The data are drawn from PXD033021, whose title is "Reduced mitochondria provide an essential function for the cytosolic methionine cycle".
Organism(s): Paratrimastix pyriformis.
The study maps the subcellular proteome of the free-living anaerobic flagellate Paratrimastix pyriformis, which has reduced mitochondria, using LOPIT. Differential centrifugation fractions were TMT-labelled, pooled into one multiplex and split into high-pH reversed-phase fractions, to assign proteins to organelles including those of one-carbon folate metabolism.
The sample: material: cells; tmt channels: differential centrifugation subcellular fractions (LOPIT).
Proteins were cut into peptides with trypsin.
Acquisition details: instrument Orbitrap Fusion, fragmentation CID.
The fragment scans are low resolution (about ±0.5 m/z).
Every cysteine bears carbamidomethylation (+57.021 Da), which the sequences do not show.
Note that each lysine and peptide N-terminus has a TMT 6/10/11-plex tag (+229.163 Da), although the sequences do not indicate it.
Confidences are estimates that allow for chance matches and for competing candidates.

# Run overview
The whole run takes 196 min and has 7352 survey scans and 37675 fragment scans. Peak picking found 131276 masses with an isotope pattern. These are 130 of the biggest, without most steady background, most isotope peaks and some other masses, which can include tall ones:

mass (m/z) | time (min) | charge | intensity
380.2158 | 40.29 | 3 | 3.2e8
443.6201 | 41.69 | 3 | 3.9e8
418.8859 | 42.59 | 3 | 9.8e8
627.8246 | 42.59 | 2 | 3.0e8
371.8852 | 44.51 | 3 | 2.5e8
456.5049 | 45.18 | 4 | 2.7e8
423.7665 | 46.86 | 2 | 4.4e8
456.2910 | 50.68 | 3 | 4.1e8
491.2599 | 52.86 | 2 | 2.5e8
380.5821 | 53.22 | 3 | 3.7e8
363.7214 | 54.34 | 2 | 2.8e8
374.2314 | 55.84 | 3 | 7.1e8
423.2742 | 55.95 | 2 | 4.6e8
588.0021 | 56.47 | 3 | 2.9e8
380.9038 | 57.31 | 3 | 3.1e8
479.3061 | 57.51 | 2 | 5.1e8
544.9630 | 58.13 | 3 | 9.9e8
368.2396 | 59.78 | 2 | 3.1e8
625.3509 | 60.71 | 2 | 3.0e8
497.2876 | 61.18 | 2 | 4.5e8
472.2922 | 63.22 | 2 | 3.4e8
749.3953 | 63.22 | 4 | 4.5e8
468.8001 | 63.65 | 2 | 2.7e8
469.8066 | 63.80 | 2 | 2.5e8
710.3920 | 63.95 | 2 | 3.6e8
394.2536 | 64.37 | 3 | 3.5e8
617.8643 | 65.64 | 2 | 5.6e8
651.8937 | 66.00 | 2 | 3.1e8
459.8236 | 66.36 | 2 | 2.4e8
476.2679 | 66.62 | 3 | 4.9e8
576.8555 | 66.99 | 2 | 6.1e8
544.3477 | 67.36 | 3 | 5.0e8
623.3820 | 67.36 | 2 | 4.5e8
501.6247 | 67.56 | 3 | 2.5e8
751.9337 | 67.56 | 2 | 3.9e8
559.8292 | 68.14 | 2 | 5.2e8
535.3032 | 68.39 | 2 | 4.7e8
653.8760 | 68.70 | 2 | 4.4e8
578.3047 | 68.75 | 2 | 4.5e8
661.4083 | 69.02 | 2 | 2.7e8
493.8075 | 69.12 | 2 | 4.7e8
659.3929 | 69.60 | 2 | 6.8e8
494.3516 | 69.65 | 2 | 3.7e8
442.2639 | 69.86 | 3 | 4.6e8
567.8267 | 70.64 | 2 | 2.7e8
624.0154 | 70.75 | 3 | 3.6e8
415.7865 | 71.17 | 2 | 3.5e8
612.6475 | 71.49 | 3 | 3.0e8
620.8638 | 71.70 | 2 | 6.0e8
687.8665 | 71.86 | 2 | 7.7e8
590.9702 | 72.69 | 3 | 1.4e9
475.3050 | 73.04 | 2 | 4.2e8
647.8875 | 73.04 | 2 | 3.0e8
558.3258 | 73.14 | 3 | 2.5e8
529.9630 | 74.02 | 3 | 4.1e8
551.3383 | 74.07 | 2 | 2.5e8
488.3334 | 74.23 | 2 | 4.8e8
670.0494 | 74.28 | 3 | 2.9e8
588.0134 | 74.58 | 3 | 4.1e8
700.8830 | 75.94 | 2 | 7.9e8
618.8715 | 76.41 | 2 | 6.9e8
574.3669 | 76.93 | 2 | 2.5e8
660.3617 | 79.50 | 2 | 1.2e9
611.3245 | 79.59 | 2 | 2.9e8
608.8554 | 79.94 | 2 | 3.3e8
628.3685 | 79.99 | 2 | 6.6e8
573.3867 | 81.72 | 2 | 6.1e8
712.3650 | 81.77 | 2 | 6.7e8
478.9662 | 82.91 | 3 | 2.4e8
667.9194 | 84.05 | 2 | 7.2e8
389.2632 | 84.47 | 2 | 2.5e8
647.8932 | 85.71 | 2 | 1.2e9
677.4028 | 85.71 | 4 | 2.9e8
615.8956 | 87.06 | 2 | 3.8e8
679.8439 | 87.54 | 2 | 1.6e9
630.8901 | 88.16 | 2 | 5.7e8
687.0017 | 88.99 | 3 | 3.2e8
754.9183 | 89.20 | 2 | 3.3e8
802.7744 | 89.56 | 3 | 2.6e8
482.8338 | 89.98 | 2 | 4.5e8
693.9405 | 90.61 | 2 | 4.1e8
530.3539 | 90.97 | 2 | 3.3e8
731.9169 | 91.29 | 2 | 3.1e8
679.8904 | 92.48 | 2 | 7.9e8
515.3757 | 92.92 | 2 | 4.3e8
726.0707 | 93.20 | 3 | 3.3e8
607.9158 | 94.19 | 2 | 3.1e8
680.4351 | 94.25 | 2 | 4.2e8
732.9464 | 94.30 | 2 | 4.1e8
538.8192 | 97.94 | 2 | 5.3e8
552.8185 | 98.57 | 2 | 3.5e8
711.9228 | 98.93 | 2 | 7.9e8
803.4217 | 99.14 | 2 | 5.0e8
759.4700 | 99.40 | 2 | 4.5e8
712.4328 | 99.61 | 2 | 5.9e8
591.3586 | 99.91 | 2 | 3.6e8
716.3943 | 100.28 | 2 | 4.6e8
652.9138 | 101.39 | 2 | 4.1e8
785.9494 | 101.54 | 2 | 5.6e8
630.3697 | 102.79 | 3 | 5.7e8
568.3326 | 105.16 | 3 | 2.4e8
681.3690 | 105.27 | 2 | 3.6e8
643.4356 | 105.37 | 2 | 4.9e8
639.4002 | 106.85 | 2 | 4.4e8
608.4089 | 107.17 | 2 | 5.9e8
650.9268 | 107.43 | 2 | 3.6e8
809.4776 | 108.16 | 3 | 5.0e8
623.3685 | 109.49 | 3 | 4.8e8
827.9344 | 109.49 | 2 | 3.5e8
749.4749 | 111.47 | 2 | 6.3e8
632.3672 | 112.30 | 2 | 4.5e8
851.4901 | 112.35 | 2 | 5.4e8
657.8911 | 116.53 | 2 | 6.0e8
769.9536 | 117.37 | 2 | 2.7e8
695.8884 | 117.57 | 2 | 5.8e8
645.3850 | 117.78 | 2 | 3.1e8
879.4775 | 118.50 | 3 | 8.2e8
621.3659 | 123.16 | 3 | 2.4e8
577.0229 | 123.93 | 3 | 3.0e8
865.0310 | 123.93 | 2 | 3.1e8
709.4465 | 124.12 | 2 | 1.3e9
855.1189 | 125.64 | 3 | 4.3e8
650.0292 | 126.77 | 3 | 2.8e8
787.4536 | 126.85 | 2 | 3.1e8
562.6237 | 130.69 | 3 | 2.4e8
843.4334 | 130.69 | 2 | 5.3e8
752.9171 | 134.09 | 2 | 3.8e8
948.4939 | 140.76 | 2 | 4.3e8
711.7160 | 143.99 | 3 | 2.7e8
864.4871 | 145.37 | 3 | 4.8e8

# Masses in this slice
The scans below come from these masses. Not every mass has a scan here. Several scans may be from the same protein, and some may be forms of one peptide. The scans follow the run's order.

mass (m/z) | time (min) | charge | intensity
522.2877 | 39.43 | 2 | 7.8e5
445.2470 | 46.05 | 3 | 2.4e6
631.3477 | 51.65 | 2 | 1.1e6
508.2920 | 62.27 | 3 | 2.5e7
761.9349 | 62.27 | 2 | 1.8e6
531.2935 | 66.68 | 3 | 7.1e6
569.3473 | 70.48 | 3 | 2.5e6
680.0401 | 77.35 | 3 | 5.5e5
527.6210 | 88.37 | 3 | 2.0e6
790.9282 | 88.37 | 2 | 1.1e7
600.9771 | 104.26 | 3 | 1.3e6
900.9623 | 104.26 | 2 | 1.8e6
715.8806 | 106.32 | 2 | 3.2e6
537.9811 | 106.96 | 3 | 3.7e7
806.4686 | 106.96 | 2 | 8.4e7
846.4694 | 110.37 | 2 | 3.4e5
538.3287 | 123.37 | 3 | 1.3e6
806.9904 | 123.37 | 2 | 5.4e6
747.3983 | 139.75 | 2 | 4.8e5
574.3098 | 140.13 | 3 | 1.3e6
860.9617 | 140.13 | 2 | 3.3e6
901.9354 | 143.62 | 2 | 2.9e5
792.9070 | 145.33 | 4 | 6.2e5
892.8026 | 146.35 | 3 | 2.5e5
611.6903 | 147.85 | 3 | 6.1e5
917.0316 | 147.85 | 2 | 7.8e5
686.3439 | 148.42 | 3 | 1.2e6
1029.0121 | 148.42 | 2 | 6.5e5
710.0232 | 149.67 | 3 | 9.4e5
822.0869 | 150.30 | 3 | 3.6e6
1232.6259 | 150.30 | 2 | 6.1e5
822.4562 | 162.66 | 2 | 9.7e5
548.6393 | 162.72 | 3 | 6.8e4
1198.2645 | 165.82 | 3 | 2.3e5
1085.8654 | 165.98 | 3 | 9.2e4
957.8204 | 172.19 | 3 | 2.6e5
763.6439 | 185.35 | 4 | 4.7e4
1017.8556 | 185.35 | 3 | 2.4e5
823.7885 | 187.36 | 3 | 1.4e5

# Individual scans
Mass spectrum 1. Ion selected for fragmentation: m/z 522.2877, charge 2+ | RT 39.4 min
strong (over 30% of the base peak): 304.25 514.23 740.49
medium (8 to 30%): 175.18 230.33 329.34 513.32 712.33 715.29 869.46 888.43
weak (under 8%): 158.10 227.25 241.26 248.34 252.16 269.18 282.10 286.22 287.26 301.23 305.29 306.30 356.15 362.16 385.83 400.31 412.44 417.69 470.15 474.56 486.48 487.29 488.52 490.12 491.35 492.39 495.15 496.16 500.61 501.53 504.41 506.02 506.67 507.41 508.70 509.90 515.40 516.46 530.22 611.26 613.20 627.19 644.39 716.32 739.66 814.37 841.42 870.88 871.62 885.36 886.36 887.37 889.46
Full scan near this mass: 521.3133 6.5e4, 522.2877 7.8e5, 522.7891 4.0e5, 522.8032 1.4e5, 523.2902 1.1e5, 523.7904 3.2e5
Candidate: VANPEER
How sure: 98%
Peaks accounted for:
175.18,y1 +R
304.25,y2 +E
644.39,y5 +NPE
715.29,y6 +A
329.34,b1 +V
400.31,b2 +A
740.49,b5 +NPE
869.46,b6 +E
286.22,y2-H2O
287.26,y2-NH3
301.23,a1
486.48,a3
716.32,y6 13C

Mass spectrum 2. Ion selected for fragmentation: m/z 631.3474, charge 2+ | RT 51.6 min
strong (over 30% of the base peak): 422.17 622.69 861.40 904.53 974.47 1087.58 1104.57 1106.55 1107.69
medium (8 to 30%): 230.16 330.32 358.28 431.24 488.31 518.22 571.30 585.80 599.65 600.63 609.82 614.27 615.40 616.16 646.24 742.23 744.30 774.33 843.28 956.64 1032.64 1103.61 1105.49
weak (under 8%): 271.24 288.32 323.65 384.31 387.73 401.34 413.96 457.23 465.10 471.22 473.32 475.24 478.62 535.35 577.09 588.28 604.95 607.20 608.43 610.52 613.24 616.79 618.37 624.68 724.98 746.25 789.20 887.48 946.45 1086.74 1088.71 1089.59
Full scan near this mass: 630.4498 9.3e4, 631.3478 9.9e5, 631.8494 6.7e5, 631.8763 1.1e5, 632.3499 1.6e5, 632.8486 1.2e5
Candidate: QCQQSLLR
How sure: 99%
Peaks accounted for:
288.32,y2 +LR
401.34,y3 +L
488.31,y4 +S
744.30,y6 +QQ
904.53,y7 +C
358.28,b1 +Q
518.22,b2 +C
646.24,b3 +Q
774.33,b4 +Q
861.40,b5 +S
974.47,b6 +L
1087.58,b7 +L
271.24,y2-NH3
384.31,y3-NH3
471.22,y4-NH3
887.48,y7-NH3
843.28,b5-H2O
330.32,a1
618.37,a3
946.45,a6
622.69,prec-H2O²⁺
1088.71,b7 13C

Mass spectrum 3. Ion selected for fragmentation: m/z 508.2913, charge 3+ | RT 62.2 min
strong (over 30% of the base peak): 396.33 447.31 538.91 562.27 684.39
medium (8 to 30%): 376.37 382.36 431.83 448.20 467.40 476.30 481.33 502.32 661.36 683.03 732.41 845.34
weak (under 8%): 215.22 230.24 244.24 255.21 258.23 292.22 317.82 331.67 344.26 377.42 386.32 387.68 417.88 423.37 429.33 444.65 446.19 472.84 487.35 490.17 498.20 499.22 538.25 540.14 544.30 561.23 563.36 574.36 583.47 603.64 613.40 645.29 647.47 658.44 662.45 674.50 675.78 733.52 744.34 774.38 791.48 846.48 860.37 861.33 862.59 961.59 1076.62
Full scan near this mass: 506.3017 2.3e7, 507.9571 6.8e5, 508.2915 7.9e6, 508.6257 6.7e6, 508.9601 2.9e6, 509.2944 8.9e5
Candidate: REFEAVDAK
How sure: 99%
Peaks accounted for:
376.37,y1 +K
447.31,y2 +A
562.27,y3 +D
661.36,y4 +V
732.41,y5 +A
861.33,y6 +E
258.23,b2²⁺ +RE
791.48,b4 +FE
396.33,b4²⁺
862.59,b5 +A
961.59,b6 +V
481.33,b6²⁺
1076.62,b7 +D
538.91,b7²⁺
574.36,b8²⁺ +A
544.30,y3-H2O
498.20,b2-NH3
645.29,b3-NH3
774.38,b4-NH3
502.32,prec-H2O³⁺
377.42,y1 13C
448.20,y2 13C
563.36,y3 13C
733.52,y5 13C

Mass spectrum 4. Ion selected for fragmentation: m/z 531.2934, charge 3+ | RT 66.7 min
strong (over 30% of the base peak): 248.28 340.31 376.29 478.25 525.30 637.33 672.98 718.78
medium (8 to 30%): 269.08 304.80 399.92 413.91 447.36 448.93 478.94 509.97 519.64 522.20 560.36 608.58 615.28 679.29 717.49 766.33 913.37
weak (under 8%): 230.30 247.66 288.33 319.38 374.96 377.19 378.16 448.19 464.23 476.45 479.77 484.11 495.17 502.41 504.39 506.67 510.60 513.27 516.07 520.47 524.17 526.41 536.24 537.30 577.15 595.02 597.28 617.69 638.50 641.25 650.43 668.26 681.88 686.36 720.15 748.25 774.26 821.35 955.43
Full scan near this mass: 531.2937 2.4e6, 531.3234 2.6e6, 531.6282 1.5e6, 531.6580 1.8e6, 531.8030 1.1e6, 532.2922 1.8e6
Candidate: GLHAAFETCK
How sure: 99%
Peaks accounted for:
376.29,y1 +K
536.24,y2 +C
637.33,y3 +T
766.33,y4 +E
913.37,y5 +F
537.30,b3 +GLH
304.80,b4²⁺ +A
679.29,b5 +A
340.31,b5²⁺
413.91,b6²⁺ +F
955.43,b7 +E
478.25,b7²⁺
269.08,b3²⁺ or y2²⁺
608.58,b9²⁺ or b4
525.30,prec-H2O³⁺
377.19,y1 13C
638.50,y3 13C

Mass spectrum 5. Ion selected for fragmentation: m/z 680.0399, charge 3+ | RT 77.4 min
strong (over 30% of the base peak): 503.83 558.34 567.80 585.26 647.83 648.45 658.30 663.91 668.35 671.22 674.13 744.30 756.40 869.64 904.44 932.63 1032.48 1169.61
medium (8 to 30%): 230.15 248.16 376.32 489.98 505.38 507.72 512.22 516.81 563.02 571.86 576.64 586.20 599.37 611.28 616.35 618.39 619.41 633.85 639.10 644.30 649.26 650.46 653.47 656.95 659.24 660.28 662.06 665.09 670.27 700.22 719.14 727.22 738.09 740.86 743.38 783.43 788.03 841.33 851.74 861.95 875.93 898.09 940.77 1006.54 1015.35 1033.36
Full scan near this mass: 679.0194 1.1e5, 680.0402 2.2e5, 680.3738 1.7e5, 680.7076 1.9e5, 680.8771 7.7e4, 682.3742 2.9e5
Candidate: QSIPTLHQCQQSLLR
How sure: 99%
Peaks accounted for:
616.35,y5
744.30,y6 +Q
904.44,y7 +C
1032.48,y8 +Q
516.81,y8²⁺
1169.61,y9 +H
585.26,y9²⁺
740.86,y12²⁺ +PTL
558.34,b3 +QSI
756.40,b5 +PT
869.64,b6 +L
1006.54,b7 +H
503.83,b7²⁺
567.80,b8²⁺ +Q
647.83,b9²⁺ +C
875.93,b13²⁺
932.63,b14²⁺ +L
599.37,y5-NH3
674.13,prec-H2O³⁺
1033.36,y8 13C

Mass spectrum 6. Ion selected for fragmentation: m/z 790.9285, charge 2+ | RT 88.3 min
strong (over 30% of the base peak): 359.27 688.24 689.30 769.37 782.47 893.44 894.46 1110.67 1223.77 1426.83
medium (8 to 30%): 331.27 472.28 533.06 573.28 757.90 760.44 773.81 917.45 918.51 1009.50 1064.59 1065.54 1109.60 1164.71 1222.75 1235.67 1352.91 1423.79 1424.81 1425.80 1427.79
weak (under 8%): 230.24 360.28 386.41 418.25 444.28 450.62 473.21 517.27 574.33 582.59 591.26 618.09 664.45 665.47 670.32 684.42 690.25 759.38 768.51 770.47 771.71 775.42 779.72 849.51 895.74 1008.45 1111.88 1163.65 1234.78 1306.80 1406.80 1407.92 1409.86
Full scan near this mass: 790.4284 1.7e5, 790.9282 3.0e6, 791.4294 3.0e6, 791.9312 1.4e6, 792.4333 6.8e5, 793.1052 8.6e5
Candidate: EITDTQFVAATR
How sure: 99%
Peaks accounted for:
418.25,y4
517.27,y5 +V
664.45,y6 +F
893.44,y8 +TQ
1008.45,y9 +D
1109.60,y10 +T
1222.75,y11 +I
359.27,b1 +E
472.28,b2 +I
573.28,b3 +T
688.24,b4 +D
917.45,b6 +TQ
1064.59,b7 +F
1163.65,b8 +V
1234.78,b9 +A
1406.80,b11 +AT
775.42,y7-NH3
670.32,b4-H2O
331.27,a1
444.28,a2
360.28,b1 13C
473.21,b2 13C

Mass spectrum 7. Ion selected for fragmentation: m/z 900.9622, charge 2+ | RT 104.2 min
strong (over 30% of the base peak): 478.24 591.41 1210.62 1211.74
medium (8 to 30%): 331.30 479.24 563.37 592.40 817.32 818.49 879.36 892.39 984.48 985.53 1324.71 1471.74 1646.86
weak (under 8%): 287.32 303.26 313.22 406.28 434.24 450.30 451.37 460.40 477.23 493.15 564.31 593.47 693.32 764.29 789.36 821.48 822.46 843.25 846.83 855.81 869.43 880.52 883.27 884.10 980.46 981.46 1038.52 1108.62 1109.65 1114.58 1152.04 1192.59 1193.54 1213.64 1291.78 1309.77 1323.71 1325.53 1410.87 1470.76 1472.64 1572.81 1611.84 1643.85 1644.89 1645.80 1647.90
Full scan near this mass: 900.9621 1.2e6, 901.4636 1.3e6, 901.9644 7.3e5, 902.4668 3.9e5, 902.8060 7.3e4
Candidate: TFLPEYGATVTGCR
How sure: 99%
Peaks accounted for:
693.32,y6
764.29,y7 +A
821.48,y8 +G
984.48,y9 +Y
1210.62,y11 +PE
1323.71,y12 +L
1470.76,y13 +F
331.30,b1 +T
478.24,b2 +F
591.41,b3 +L
817.32,b5 +PE
980.46,b6 +Y
1108.62,b8 +GA
1192.59,y11-H2O
1193.54,y11-NH3
460.40,b2-H2O
1291.78,b10-NH3
303.26,a1
450.30,a2
563.37,a3
479.24,b2 13C
822.46,y8 13C

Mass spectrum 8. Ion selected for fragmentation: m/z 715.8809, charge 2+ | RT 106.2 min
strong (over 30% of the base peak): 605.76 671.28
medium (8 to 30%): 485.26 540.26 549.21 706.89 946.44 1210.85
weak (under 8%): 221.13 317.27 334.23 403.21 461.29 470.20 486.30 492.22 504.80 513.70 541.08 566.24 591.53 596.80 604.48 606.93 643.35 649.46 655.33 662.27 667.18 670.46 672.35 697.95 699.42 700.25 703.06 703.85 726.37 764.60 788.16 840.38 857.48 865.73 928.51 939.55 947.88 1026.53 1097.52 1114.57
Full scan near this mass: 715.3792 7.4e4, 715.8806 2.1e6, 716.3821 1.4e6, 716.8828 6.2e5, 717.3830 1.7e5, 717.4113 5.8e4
Candidate: SPAPGGGSVSALMA
How sure: 99%
Peaks accounted for:
221.13,y2 +MA
334.23,y3 +L
492.22,y5 +SA
946.44,y11
1114.57,y13 +PA
317.27,b1 +S
485.26,b3 +PA
939.55,b9
1026.53,b10 +S
1097.52,b11 +A
1210.85,b12 +L
706.89,prec-H2O²⁺
486.30,b3 13C

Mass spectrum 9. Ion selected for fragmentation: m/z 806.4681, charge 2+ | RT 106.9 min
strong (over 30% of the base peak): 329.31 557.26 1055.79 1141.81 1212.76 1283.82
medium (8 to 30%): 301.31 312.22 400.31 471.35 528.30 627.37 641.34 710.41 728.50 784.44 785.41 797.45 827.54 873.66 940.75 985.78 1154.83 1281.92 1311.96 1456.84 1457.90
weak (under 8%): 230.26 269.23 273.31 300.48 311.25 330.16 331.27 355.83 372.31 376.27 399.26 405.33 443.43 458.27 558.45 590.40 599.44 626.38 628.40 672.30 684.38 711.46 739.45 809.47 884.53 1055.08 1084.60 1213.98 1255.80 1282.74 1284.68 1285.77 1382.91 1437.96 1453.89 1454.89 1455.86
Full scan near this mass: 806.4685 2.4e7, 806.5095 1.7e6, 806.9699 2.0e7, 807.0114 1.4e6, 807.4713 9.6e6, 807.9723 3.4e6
Candidate: AVAGVTVLDVEPGR
How sure: 99%
Peaks accounted for:
329.31,y3 +PGR
458.27,y4 +E
557.26,y5 +V
672.30,y6 +D
785.41,y7 +L
884.53,y8 +V
985.78,y9 +T
1084.60,y10 +V
1141.81,y11 +G
1212.76,y12 +A
1311.96,y13 +V
301.31,b1 +A
400.31,b2 +V
471.35,b3 +A
528.30,b4 +G
627.37,b5 +V
728.50,b6 +T
827.54,b7 +V
940.75,b8 +L
1055.79,b9 +D
1154.83,b10 +V
1283.82,b11 +E
1437.96,b13 +PG
312.22,y3-NH3
710.41,b6-H2O
809.47,b7-H2O
273.31,a1
372.31,a2
443.43,a3
599.44,a5
797.45,prec-H2O²⁺
558.45,y5 13C
628.40,b5 13C
711.46,b6-H2O 13C
1284.68,b11 13C

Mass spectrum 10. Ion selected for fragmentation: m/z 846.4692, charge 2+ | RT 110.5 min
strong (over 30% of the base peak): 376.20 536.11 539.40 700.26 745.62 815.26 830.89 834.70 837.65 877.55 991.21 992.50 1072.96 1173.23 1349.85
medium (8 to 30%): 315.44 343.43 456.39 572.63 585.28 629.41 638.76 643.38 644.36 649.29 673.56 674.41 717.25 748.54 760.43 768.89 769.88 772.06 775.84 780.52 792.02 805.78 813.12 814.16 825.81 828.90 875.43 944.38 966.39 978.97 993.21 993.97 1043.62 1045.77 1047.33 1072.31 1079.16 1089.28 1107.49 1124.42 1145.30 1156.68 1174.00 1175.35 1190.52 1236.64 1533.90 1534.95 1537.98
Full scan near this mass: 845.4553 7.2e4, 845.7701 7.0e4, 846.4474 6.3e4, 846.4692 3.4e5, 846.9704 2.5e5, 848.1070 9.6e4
Candidate: ILEDDEVLCK
How sure: 99%
Peaks accounted for:
376.20,y1 +K
536.11,y2 +C
649.29,y3 +L
748.54,y4 +V
877.55,y5 +E
992.50,y6 +D
1107.49,y7 +D
1236.64,y8 +E
1349.85,y9 +L
343.43,b1 +I
456.39,b2 +L
585.28,b3 +E
700.26,b4 +D
815.26,b5 +D
944.38,b6 +E
1043.62,b7 +V
1156.68,b8 +L
837.65,prec-H2O²⁺

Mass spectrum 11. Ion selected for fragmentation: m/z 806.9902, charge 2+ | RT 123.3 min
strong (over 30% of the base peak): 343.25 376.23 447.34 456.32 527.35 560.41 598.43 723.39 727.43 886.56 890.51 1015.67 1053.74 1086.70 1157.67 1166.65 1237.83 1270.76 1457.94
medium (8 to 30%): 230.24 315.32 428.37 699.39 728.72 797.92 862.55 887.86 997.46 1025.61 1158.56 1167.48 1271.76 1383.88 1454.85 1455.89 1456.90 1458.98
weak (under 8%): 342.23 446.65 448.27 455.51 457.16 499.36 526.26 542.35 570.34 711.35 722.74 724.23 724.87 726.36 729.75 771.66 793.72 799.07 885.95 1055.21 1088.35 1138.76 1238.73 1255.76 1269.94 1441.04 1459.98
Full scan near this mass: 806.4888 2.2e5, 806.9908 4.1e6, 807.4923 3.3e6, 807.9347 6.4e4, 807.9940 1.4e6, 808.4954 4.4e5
Candidate: LLAAEYYIAK
How sure: 99%
Peaks accounted for:
376.23,y1 +K
447.34,y2 +A
560.41,y3 +I
723.39,y4 +Y
886.56,y5 +Y
1015.67,y6 +E
1086.70,y7 +A
1157.67,y8 +A
1270.76,y9 +L
343.25,b1 +L
456.32,b2 +L
527.35,b3 +A
598.43,b4 +A
727.43,b5 +E
890.51,b6 +Y
1053.74,b7 +Y
1166.65,b8 +I
1237.83,b9 +A
542.35,y3-H2O
315.32,a1
428.37,a2
499.36,a3
699.39,a5
862.55,a6
1025.61,a7
1138.76,a8
797.92,prec-H2O²⁺
448.27,y2 13C
457.16,b2 13C
724.23,y4 13C
1158.56,y8 13C
1167.48,b8 13C
1238.73,b9 13C
1271.76,y9 13C

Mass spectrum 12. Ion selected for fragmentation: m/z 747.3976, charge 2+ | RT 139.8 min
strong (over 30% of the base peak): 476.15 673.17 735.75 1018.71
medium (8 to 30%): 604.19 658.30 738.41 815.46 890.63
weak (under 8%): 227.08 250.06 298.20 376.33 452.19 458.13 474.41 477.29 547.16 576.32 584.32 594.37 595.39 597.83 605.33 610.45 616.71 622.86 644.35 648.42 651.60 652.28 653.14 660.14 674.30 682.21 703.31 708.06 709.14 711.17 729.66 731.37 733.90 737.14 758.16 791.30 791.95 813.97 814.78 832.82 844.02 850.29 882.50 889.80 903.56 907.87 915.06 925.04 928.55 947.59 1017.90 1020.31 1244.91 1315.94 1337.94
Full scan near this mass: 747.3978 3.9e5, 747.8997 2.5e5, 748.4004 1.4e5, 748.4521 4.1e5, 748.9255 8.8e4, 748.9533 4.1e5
Candidate: TVLTFVGAPEAC
How sure: 99%
Peaks accounted for:
250.06,y2 +AC
476.15,y4 +PE
547.16,y5 +A
604.19,y6 +G
703.31,y7 +V
850.29,y8 +F
644.35,b4
890.63,b6 +FV
947.59,b7 +G
1018.71,b8 +A
1244.91,b10 +PE
1315.94,b11 +A
458.13,y4-H2O
738.41,prec-H2O²⁺
477.29,y4 13C
605.33,y6 13C

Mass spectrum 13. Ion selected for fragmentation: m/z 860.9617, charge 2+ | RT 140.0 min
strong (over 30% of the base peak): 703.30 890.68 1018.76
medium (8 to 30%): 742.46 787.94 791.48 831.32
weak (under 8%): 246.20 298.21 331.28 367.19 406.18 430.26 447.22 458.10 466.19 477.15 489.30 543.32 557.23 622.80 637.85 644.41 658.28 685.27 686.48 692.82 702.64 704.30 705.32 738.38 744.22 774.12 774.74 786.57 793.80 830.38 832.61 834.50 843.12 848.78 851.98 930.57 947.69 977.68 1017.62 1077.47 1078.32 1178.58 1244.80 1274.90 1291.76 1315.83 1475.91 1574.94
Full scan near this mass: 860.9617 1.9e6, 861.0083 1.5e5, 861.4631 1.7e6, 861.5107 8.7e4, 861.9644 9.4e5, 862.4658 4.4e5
Relative to scan 12, the neutral mass is about 227.13 Da heavier. The peaks in common include scan 12's b4, b6, b7, b8, b10 and b11. Moved by the same mass: scan 12's y2 to 477.15 (y4 here), y4 to 703.30 (y6 here), y6 to 831.32 (y8 here), y8 to 1077.47 (y10 here).
Candidate: TVLTFVGAPEACVQ
How sure: 99%
Peaks accounted for:
246.20,y2 +VQ
406.18,y3 +C
477.15,y4 +A
703.30,y6 +PE
831.32,y8 +GA
1077.47,y10 +FV
1178.58,y11 +T
1291.76,y12 +L
331.28,b1 +T
430.26,b2 +V
543.32,b3 +L
644.41,b4 +T
791.48,b5 +F
890.68,b6 +V
947.69,b7 +G
1018.76,b8 +A
1244.80,b10 +PE
1315.83,b11 +A
1475.91,b12 +C
1574.94,b13 +V
685.27,y6-H2O
851.98,prec-H2O²⁺
704.30,y6 13C
1078.32,y10 13C

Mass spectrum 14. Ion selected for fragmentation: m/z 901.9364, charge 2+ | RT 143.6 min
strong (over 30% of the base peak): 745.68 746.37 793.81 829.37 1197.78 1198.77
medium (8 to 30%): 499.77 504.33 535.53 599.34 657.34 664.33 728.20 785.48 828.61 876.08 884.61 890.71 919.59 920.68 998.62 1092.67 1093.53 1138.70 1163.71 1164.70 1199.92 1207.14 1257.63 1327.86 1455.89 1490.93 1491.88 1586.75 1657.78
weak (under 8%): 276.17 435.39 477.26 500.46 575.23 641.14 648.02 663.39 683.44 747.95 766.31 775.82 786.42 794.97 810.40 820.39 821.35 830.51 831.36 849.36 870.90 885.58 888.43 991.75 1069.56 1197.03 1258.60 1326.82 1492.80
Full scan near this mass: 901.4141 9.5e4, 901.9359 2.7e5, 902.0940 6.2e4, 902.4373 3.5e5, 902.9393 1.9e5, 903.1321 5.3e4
Candidate: AIGWYVDEYQMAQ
How sure: 60%
Peaks accounted for:
477.26,y4
884.61,y7 +DEY
657.34,b4
820.39,b5 +Y
919.59,b6 +V
1163.71,b8 +DE
1326.82,b9 +Y
885.58,y7 13C

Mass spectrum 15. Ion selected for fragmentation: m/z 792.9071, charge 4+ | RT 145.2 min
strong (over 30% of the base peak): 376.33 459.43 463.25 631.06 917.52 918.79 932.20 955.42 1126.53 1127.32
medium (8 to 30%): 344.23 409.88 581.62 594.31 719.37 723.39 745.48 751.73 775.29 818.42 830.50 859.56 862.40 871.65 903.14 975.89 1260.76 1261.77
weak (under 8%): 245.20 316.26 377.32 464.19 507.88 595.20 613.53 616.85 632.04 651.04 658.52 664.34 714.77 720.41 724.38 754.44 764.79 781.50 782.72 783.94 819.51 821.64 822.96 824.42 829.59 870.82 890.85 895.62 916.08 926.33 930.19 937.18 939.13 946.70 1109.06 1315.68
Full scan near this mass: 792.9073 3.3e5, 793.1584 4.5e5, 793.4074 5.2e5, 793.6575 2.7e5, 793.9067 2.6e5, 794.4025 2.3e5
Candidate: M[+15.9949]GAVDVVPFVPVANVTTDECVEMSK
How sure: 99%
Peaks accounted for:
376.33,y1 +K
463.25,y2 +S
594.31,y3 +M
723.39,y4 +E
664.34,y9²⁺
955.42,y15²⁺
1126.53,y18²⁺ +PFV
719.37,b5
818.42,b6 +V
409.88,b6²⁺
917.52,b7 +V
459.43,b7²⁺
1260.76,b10 +PFV
631.06,b10²⁺
464.19,y2 13C
595.20,y3 13C
720.41,b5 13C
724.38,y4 13C
819.51,b6 13C
1261.77,b10 13C

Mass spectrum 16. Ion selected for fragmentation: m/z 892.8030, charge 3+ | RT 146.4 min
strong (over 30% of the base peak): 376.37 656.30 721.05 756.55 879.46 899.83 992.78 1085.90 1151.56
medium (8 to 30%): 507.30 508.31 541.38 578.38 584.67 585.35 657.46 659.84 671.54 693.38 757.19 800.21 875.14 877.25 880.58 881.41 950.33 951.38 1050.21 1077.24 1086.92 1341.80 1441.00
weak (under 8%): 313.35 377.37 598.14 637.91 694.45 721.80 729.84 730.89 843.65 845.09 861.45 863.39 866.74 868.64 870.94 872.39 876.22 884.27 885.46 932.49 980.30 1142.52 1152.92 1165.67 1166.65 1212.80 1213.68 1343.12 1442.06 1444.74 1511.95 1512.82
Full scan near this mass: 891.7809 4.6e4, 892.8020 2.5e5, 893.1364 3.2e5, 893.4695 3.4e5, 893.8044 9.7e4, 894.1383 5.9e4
Candidate: GAVQAPLNTMEVASQAWDAMK
How sure: 99%
Peaks accounted for:
376.37,y1 +K
507.30,y2 +M
578.38,y3 +A
693.38,y4 +D
879.46,y5 +W
950.33,y6 +A
1165.67,y8 +SQ
585.35,b4
656.30,b5 +A
541.38,b9²⁺
1212.80,b10 +M
1341.80,b11 +E
671.54,b11²⁺
1441.00,b12 +V
721.05,b12²⁺
1511.95,b13 +A
756.55,b13²⁺
800.21,b14²⁺ +S
899.83,b16²⁺ +QA
992.78,b17²⁺ +W
1050.21,b18²⁺ +D
1085.90,b19²⁺ +A
1151.56,b20²⁺ +M
861.45,y5-H2O
932.49,y6-H2O
659.84,y10-NH3²⁺ or y10-H2O²⁺
377.37,y1 13C
508.31,y2 13C
657.46,b5 13C
694.45,y4 13C
880.58,y5 13C
1166.65,y8 13C
1213.68,b10 13C
1442.06,b12 13C
1512.82,b13 13C

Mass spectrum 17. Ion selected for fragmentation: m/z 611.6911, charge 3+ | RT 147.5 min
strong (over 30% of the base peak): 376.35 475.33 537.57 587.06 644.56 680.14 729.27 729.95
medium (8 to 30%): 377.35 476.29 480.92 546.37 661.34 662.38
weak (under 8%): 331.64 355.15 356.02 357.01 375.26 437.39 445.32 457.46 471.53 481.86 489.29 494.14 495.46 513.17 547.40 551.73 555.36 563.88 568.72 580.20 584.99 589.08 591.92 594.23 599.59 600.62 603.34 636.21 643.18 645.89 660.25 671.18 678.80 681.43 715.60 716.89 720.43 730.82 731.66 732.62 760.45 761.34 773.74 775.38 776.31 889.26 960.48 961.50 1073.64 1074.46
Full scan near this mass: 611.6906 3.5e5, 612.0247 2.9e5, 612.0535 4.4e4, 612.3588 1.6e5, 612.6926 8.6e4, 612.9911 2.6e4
Candidate: DM[+15.9949]GIINALVDAVK
How sure: 99%
Peaks accounted for:
376.35,y1 +K
475.33,y2 +V
546.37,y3 +A
661.34,y4 +D
760.45,y5 +V
643.18,y10²⁺
775.38,b5
445.32,b6²⁺ +N
960.48,b7 +A
480.92,b7²⁺
1073.64,b8 +L
537.57,b8²⁺
587.06,b9²⁺ +V
644.56,b10²⁺ +D
680.14,b11²⁺ +A
729.27,b12²⁺ +V
720.43,b12-H2O²⁺
377.35,y1 13C
476.29,y2 13C
776.31,b5 13C
961.50,b7 13C
1074.46,b8 13C

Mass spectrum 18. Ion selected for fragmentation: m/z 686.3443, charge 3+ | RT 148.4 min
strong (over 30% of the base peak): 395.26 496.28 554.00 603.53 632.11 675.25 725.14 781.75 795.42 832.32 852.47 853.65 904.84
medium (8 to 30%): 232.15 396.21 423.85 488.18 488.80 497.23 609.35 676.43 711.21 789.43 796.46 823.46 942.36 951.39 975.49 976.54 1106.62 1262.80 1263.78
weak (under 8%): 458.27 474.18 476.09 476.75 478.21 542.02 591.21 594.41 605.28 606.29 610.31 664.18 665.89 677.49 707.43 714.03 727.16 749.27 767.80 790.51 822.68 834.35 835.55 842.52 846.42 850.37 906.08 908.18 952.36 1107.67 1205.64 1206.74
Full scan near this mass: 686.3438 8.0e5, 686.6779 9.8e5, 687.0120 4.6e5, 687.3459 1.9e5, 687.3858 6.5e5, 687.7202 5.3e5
Candidate: SCGAALGEMVGWLTYGR
How sure: 99%
Peaks accounted for:
232.15,y2 +GR
395.26,y3 +Y
496.28,y4 +T
609.35,y5 +L
795.42,y6 +W
852.47,y7 +G
951.39,y8 +V
476.75,y8²⁺
542.02,y9²⁺ +M
727.16,y13²⁺
605.28,b4
789.43,b6 +AL
846.42,b7 +G
423.85,b7²⁺
975.49,b8 +E
488.18,b8²⁺
1106.62,b9 +M
554.00,b9²⁺
1205.64,b10 +V
603.53,b10²⁺
632.11,b11²⁺ +G
725.14,b12²⁺ +W
781.75,b13²⁺ +L
832.32,b14²⁺ +T
942.36,b16²⁺ +YG
478.21,y4-H2O
834.35,y7-H2O
594.41,b10-H2O²⁺
396.21,y3 13C
497.23,y4 13C
610.31,y5 13C
790.51,b6 13C
796.46,y6 13C
853.65,y7 13C
952.36,y8 13C
976.54,b8 13C
1107.67,b9 13C
1206.74,b10 13C

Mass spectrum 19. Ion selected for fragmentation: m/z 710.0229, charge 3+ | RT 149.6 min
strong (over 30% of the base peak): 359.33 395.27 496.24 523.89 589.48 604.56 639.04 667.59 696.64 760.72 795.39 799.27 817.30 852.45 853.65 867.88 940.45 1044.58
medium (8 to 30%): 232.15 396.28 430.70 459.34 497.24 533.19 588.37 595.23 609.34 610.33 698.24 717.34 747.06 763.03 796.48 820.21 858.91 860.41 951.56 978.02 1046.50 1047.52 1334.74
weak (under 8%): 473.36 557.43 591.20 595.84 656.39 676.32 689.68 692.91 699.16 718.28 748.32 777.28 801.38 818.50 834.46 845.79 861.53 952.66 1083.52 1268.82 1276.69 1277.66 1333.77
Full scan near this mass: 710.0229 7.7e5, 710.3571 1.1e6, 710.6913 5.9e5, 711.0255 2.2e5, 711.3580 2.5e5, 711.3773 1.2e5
Compared with scan 18, this peptide measures about 71.04 Da heavier. Shared peaks include that scan's y2, y3, y4, y5, y6, y7 and y8. Moved by the same mass, divided by the ion's charge: that scan's b4 to 676.32 (b5 here), b6 to 860.41 (b7 here), b7²⁺ to 459.34 (b8²⁺ here), b8 to 1046.50 (b9 here), b8²⁺ to 523.89 (b9²⁺ here).
Candidate: ASCGAALGEMVGWLTYGR
How sure: 99%
Peaks accounted for:
232.15,y2 +GR
395.27,y3 +Y
496.24,y4 +T
609.34,y5 +L
795.39,y6 +W
852.45,y7 +G
951.56,y8 +V
676.32,b5
860.41,b7 +AL
430.70,b7²⁺
459.34,b8²⁺ +G
1046.50,b9 +E
523.89,b9²⁺
589.48,b10²⁺ +M
1276.69,b11 +V
639.04,b11²⁺
1333.77,b12 +G
667.59,b12²⁺
760.72,b13²⁺ +W
817.30,b14²⁺ +L
867.88,b15²⁺ +T
834.46,y7-H2O
858.91,b15-H2O²⁺ or b15-NH3²⁺
396.28,y3 13C
497.24,y4 13C
610.33,y5 13C
796.48,y6 13C
861.53,b7 13C
952.66,y8 13C
1047.52,b9 13C
1277.66,b11 13C

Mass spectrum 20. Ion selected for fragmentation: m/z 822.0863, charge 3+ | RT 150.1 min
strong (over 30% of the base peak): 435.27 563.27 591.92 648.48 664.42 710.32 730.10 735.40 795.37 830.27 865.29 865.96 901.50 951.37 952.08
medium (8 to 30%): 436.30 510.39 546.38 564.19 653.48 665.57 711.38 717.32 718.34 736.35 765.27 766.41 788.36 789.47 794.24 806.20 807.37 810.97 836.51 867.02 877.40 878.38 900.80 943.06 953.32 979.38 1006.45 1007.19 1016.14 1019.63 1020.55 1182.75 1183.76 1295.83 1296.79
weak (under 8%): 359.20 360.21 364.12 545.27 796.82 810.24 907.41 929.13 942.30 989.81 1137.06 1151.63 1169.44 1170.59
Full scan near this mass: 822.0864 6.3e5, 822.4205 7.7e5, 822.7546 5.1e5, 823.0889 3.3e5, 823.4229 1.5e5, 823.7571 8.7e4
Candidate: EMYGIPVYLYEAAATQPYR
How sure: 99%
Peaks accounted for:
435.27,y3 +PYR
563.27,y4 +Q
664.42,y5 +T
735.40,y6 +A
806.20,y7 +A
877.40,y8 +A
1006.45,y9 +E
1169.44,y10 +Y
359.20,b1 +E
653.48,b3 +MY
710.32,b4 +G
1019.63,b7 +IPV
1182.75,b8 +Y
1295.83,b9 +L
648.48,b9²⁺
730.10,b10²⁺ +Y
830.27,b12²⁺ +EA
865.29,b13²⁺ +A
951.37,b15²⁺ +AT
545.27,y4-H2O
546.38,y4-NH3
717.32,y6-H2O
788.36,y7-H2O
1151.63,y10-H2O
436.30,y3 13C
564.19,y4 13C
665.57,y5 13C
711.38,b4 13C
718.34,y6-H2O 13C
736.35,y6 13C
807.37,y7 13C
1020.55,b7 13C
1170.59,y10 13C
1183.76,b8 13C
1296.79,b9 13C

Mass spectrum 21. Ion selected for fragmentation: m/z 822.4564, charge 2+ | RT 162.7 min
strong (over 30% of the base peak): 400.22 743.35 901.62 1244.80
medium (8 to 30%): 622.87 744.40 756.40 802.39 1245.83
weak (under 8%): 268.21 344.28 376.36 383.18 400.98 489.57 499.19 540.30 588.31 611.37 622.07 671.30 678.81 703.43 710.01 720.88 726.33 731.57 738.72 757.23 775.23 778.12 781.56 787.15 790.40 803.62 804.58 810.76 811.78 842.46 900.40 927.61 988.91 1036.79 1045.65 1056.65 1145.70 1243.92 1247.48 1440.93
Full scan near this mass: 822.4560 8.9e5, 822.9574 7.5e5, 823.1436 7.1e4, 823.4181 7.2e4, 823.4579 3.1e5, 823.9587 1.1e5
Candidate: MGAVDVVPFVPVAN
How sure: 99%
Peaks accounted for:
400.22,y4
499.19,y5 +V
743.35,y7 +PF
842.46,y8 +V
802.39,b6
901.62,b7 +V
1145.70,b9 +PF
1244.80,b10 +V
383.18,y4-NH3
744.40,y7 13C
1245.83,b10 13C

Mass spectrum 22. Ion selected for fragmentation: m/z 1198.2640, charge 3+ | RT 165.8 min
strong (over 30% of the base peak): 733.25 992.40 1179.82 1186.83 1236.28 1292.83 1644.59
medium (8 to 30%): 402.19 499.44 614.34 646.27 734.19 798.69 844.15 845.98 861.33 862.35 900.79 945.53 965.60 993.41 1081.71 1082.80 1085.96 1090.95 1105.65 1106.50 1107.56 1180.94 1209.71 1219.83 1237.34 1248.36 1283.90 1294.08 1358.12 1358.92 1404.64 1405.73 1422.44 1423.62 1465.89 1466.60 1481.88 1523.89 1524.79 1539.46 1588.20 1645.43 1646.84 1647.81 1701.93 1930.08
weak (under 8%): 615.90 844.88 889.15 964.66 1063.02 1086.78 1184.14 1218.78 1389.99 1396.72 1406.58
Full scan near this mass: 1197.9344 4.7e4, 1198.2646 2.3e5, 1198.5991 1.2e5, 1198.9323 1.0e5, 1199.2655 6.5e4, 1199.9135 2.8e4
Candidate: VAVDPSPDAQWQYLEGGQW[+15.9949]LLMQSDEINR picked at isotope +2
How sure: 70%
Lower-ranked matches: VAVDPSPDAQW[+15.9949]QYLEGGQWLLMQSDEINR picked at isotope +2 - 15%
The site of the modification is ambiguous.
Peaks accounted for, taking the likeliest candidate:
402.19,y3 +INR
646.27,y5 +DE
733.25,y6 +S
861.33,y7 +Q
992.40,y8 +M
499.44,b3 +VAV
614.34,b4 +D
1209.71,b10
900.79,b14²⁺
1085.96,b18²⁺
1186.83,b19²⁺ +W[+15.9949]
734.19,y6 13C
862.35,y7 13C

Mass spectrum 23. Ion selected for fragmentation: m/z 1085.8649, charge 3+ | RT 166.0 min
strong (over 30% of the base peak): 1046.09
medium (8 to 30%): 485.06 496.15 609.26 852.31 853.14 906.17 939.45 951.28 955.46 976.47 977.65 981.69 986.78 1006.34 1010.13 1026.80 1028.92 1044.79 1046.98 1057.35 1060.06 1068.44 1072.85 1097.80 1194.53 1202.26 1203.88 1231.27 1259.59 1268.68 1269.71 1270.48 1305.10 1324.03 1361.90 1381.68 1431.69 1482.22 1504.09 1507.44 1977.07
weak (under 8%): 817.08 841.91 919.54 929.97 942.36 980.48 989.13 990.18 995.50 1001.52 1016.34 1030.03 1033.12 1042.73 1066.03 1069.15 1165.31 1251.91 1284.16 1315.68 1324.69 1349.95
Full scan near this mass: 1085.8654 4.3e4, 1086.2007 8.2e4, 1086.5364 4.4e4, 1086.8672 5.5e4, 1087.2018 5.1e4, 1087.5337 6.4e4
Relative to scan 19, this peptide measures about 1127.53 Da heavier. Shared peaks include scan 19's y4, y5, y7 and y8. Moved by the same mass, divided by the ion's charge: that scan's b12²⁺ to 1231.27 (b25²⁺ here), b13²⁺ to 1324.03 (b26²⁺ here), b15²⁺ to 1431.69 (b28²⁺ here).
Candidate: SPAPGGGSVSALM[+15.9949]ASCGAALGEMVGWLTYGR
How sure: 70%
Lower-ranked matches: SPAPGGGSVSALMASCGAALGEM[+15.9949]VGWLTYGR - 15%
The site of the modification is ambiguous.
Peaks accounted for, taking the likeliest candidate:
496.15,y4
609.26,y5 +L
852.31,y7 +GW
951.28,y8 +V
1268.68,y11 +GEM
1381.68,y12 +L
1251.91,y24²⁺
485.06,b3 +SPA
939.45,b9
1231.27,b25²⁺
1324.03,b26²⁺ +W
1431.69,b28²⁺ +LT
1194.53,y10-NH3

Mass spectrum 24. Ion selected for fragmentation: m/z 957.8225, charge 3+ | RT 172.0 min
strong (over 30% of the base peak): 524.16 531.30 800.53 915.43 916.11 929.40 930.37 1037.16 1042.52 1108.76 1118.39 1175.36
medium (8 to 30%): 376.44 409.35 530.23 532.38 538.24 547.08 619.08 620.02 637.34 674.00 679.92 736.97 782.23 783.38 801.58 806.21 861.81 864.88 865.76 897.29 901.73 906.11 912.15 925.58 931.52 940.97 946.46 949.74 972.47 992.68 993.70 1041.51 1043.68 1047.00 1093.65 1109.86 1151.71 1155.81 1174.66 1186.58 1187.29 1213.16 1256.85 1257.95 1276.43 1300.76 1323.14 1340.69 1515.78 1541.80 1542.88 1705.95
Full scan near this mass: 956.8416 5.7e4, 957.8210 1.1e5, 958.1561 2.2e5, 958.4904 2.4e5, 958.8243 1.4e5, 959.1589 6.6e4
Candidate: ETAPPGPITYTCAQLLEYLDSFR
How sure: 99%
Peaks accounted for:
409.35,y3 +SFR
524.16,y4 +D
637.34,y5 +L
800.53,y6 +Y
929.40,y7 +E
1042.52,y8 +L
531.30,b3 +ETA
992.68,b8
1093.65,b9 +T
915.43,b15²⁺
972.47,b16²⁺ +L
1118.39,b18²⁺ +EY
1174.66,b19²⁺ +L
532.38,b3 13C
801.58,y6 13C
993.70,b8 13C
1043.68,y8 13C

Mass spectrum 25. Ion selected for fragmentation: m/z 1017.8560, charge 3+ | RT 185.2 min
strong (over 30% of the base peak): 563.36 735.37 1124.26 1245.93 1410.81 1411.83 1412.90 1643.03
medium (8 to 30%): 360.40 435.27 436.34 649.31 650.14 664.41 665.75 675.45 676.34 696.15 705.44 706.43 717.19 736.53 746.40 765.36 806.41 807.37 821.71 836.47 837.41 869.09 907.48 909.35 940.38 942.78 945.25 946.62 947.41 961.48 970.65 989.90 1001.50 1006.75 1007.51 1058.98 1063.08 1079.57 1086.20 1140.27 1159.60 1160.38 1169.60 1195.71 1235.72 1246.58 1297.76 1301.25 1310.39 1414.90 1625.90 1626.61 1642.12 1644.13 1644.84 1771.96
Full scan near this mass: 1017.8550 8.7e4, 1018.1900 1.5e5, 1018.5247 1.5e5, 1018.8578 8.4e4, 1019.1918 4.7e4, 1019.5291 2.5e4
Compared with scan 20, this peptide measures about 587.31 Da heavier. Recurring here: that scan's y3, y4, y5, y6, y7 and y10. Moved by the same mass: that scan's b1 to 946.62 (b7 here), b4 to 1297.76 (b10 here).
Candidate: FGQLAAEMYGIPVYLYEAAATQPYR
How sure: 99%
Peaks accounted for:
435.27,y3 +PYR
563.36,y4 +Q
664.41,y5 +T
735.37,y6 +A
806.41,y7 +A
1169.60,y10 +YEA
821.71,y14²⁺
1245.93,y22²⁺
675.45,b4
946.62,b7 +AAE
1297.76,b10 +MYG
1410.81,b11 +I
869.09,y15-H2O²⁺
736.53,y6 13C

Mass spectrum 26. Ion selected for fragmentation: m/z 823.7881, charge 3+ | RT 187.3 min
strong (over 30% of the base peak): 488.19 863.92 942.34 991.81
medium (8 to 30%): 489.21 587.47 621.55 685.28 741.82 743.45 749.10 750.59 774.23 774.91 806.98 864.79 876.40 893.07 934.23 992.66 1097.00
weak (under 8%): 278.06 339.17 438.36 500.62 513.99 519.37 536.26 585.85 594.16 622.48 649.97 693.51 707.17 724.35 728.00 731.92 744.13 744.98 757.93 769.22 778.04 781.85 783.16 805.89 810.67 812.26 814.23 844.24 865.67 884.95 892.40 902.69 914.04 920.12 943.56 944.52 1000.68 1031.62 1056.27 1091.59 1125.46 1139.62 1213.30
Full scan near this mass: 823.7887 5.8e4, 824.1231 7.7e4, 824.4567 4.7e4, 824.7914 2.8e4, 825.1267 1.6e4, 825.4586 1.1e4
Candidate: EEAATLGVAVAGSELVGVVPLGAM
How sure: 90%
Peaks accounted for:
278.06,y3 +GAM
587.47,y6 +VPL
743.45,y8 +GV
1000.68,b8
621.55,b11²⁺ +AVA
649.97,b12²⁺ +G
693.51,b13²⁺ +S
757.93,b14²⁺ +E
863.92,b16²⁺ +LV
942.34,b18²⁺ +GV
991.81,b19²⁺ +V
1097.00,b21²⁺ +PL
749.10,b14-H2O²⁺
488.19,y5 or b2

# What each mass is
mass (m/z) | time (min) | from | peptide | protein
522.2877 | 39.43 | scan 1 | VANPEER | Formimidoyltransferase-cyclodeaminase (A0ABQ8U6W1)
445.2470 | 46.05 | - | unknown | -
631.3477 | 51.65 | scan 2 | QCQQSLLR | Formimidoyltransferase-cyclodeaminase (A0ABQ8U6W1)
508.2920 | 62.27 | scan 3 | REFEAVDAK | Formimidoyltransferase-cyclodeaminase (A0ABQ8U6W1)
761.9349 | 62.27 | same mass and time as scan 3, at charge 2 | REFEAVDAK | Formimidoyltransferase-cyclodeaminase (A0ABQ8U6W1)
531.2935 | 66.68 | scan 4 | GLHAAFETCK | Formimidoyltransferase-cyclodeaminase (A0ABQ8U6W1)
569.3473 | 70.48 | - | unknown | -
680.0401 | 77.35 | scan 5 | QSIPTLHQCQQSLLR | Formimidoyltransferase-cyclodeaminase (A0ABQ8U6W1)
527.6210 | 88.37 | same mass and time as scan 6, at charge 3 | EITDTQFVAATR | Formimidoyltransferase-cyclodeaminase (A0ABQ8U6W1)
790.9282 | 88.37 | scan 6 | EITDTQFVAATR | Formimidoyltransferase-cyclodeaminase (A0ABQ8U6W1)
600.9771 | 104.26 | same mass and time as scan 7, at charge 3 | TFLPEYGATVTGCR | Formimidoyltransferase-cyclodeaminase (A0ABQ8U6W1)
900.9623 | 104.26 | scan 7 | TFLPEYGATVTGCR | Formimidoyltransferase-cyclodeaminase (A0ABQ8U6W1)
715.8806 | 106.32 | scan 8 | SPAPGGGSVSALMA | Formimidoyltransferase-cyclodeaminase (A0ABQ8U6W1)
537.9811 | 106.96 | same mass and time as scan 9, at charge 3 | AVAGVTVLDVEPGR | Formimidoyltransferase-cyclodeaminase (A0ABQ8U6W1)
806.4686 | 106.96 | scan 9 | AVAGVTVLDVEPGR | Formimidoyltransferase-cyclodeaminase (A0ABQ8U6W1)
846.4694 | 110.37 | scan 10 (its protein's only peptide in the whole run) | ILEDDEVLCK | POPDC1-3 domain-containing protein (A0ABQ8UNG9) (rests on one peptide)
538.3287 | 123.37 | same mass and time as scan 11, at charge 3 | LLAAEYYIAK | Formimidoyltransferase-cyclodeaminase (A0ABQ8U6W1)
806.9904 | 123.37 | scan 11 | LLAAEYYIAK | Formimidoyltransferase-cyclodeaminase (A0ABQ8U6W1)
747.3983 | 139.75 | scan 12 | TVLTFVGAPEAC | Formimidoyltransferase-cyclodeaminase (A0ABQ8U6W1)
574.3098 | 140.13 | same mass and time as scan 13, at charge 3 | TVLTFVGAPEACVQ | Formimidoyltransferase-cyclodeaminase (A0ABQ8U6W1)
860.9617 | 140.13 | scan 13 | TVLTFVGAPEACVQ | Formimidoyltransferase-cyclodeaminase (A0ABQ8U6W1)
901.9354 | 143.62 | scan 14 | AIGWYVDEYQMAQ (uncertain) | Formimidoyltransferase-cyclodeaminase (A0ABQ8U6W1), if the peptide is right
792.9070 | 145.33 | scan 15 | M[+15.9949]GAVDVVPFVPVANVTTDECVEMSK | Formimidoyltransferase-cyclodeaminase (A0ABQ8U6W1)
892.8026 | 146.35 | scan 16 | GAVQAPLNTMEVASQAWDAMK | Formimidoyltransferase-cyclodeaminase (A0ABQ8U6W1)
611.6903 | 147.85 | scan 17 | DM[+15.9949]GIINALVDAVK | Formimidoyltransferase-cyclodeaminase (A0ABQ8U6W1)
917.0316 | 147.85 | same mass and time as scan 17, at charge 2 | DM[+15.9949]GIINALVDAVK | Formimidoyltransferase-cyclodeaminase (A0ABQ8U6W1)
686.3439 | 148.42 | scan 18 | SCGAALGEMVGWLTYGR | Formimidoyltransferase-cyclodeaminase (A0ABQ8U6W1)
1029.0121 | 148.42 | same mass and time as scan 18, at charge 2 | SCGAALGEMVGWLTYGR | Formimidoyltransferase-cyclodeaminase (A0ABQ8U6W1)
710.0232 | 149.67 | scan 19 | ASCGAALGEMVGWLTYGR | Formimidoyltransferase-cyclodeaminase (A0ABQ8U6W1)
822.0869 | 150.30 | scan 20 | EMYGIPVYLYEAAATQPYR | Formimidoyltransferase-cyclodeaminase (A0ABQ8U6W1)
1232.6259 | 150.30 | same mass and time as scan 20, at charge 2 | EMYGIPVYLYEAAATQPYR | Formimidoyltransferase-cyclodeaminase (A0ABQ8U6W1)
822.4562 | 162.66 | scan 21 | MGAVDVVPFVPVAN | Formimidoyltransferase-cyclodeaminase (A0ABQ8U6W1)
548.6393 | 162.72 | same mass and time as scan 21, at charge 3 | MGAVDVVPFVPVAN | Formimidoyltransferase-cyclodeaminase (A0ABQ8U6W1)
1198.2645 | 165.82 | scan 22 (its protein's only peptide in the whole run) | VAVDPSPDAQWQYLEGGQW[+15.9949]LLMQSDEINR picked at isotope +2 (site uncertain) | WWE domain-containing protein (A0ABQ8UAN2) (rests on one peptide)
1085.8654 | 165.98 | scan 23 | SPAPGGGSVSALM[+15.9949]ASCGAALGEMVGWLTYGR (site uncertain) | Formimidoyltransferase-cyclodeaminase (A0ABQ8U6W1)
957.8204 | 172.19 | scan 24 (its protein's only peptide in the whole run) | ETAPPGPITYTCAQLLEYLDSFR | Enhancer of rudimentary family protein (A0ABQ8ULH1) (rests on one peptide)
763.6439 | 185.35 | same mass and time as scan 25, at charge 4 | FGQLAAEMYGIPVYLYEAAATQPYR | Formimidoyltransferase-cyclodeaminase (A0ABQ8U6W1)
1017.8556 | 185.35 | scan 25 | FGQLAAEMYGIPVYLYEAAATQPYR | Formimidoyltransferase-cyclodeaminase (A0ABQ8U6W1)
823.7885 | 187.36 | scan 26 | EEAATLGVAVAGSELVGVVPLGAM | Formimidoyltransferase-cyclodeaminase (A0ABQ8U6W1)

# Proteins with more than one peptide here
- Scans 1, 2, 3, 4, 5, 6, 7, 8, 9, 11, 12, 13, 15, 16, 17, 18, 19, 20, 21, 23, 25 and 26: 22 peptides of Formimidoyltransferase-cyclodeaminase (PAPYR_10839, A0ABQ8U6W1). These scans cover residues 16-42, 47-60, 85-109, 111-135, 166-179, 245-288, 348-387, 390-404, 422-428, 438-458 and 496-507 of its 540 residues. Scan 14 may belong here too.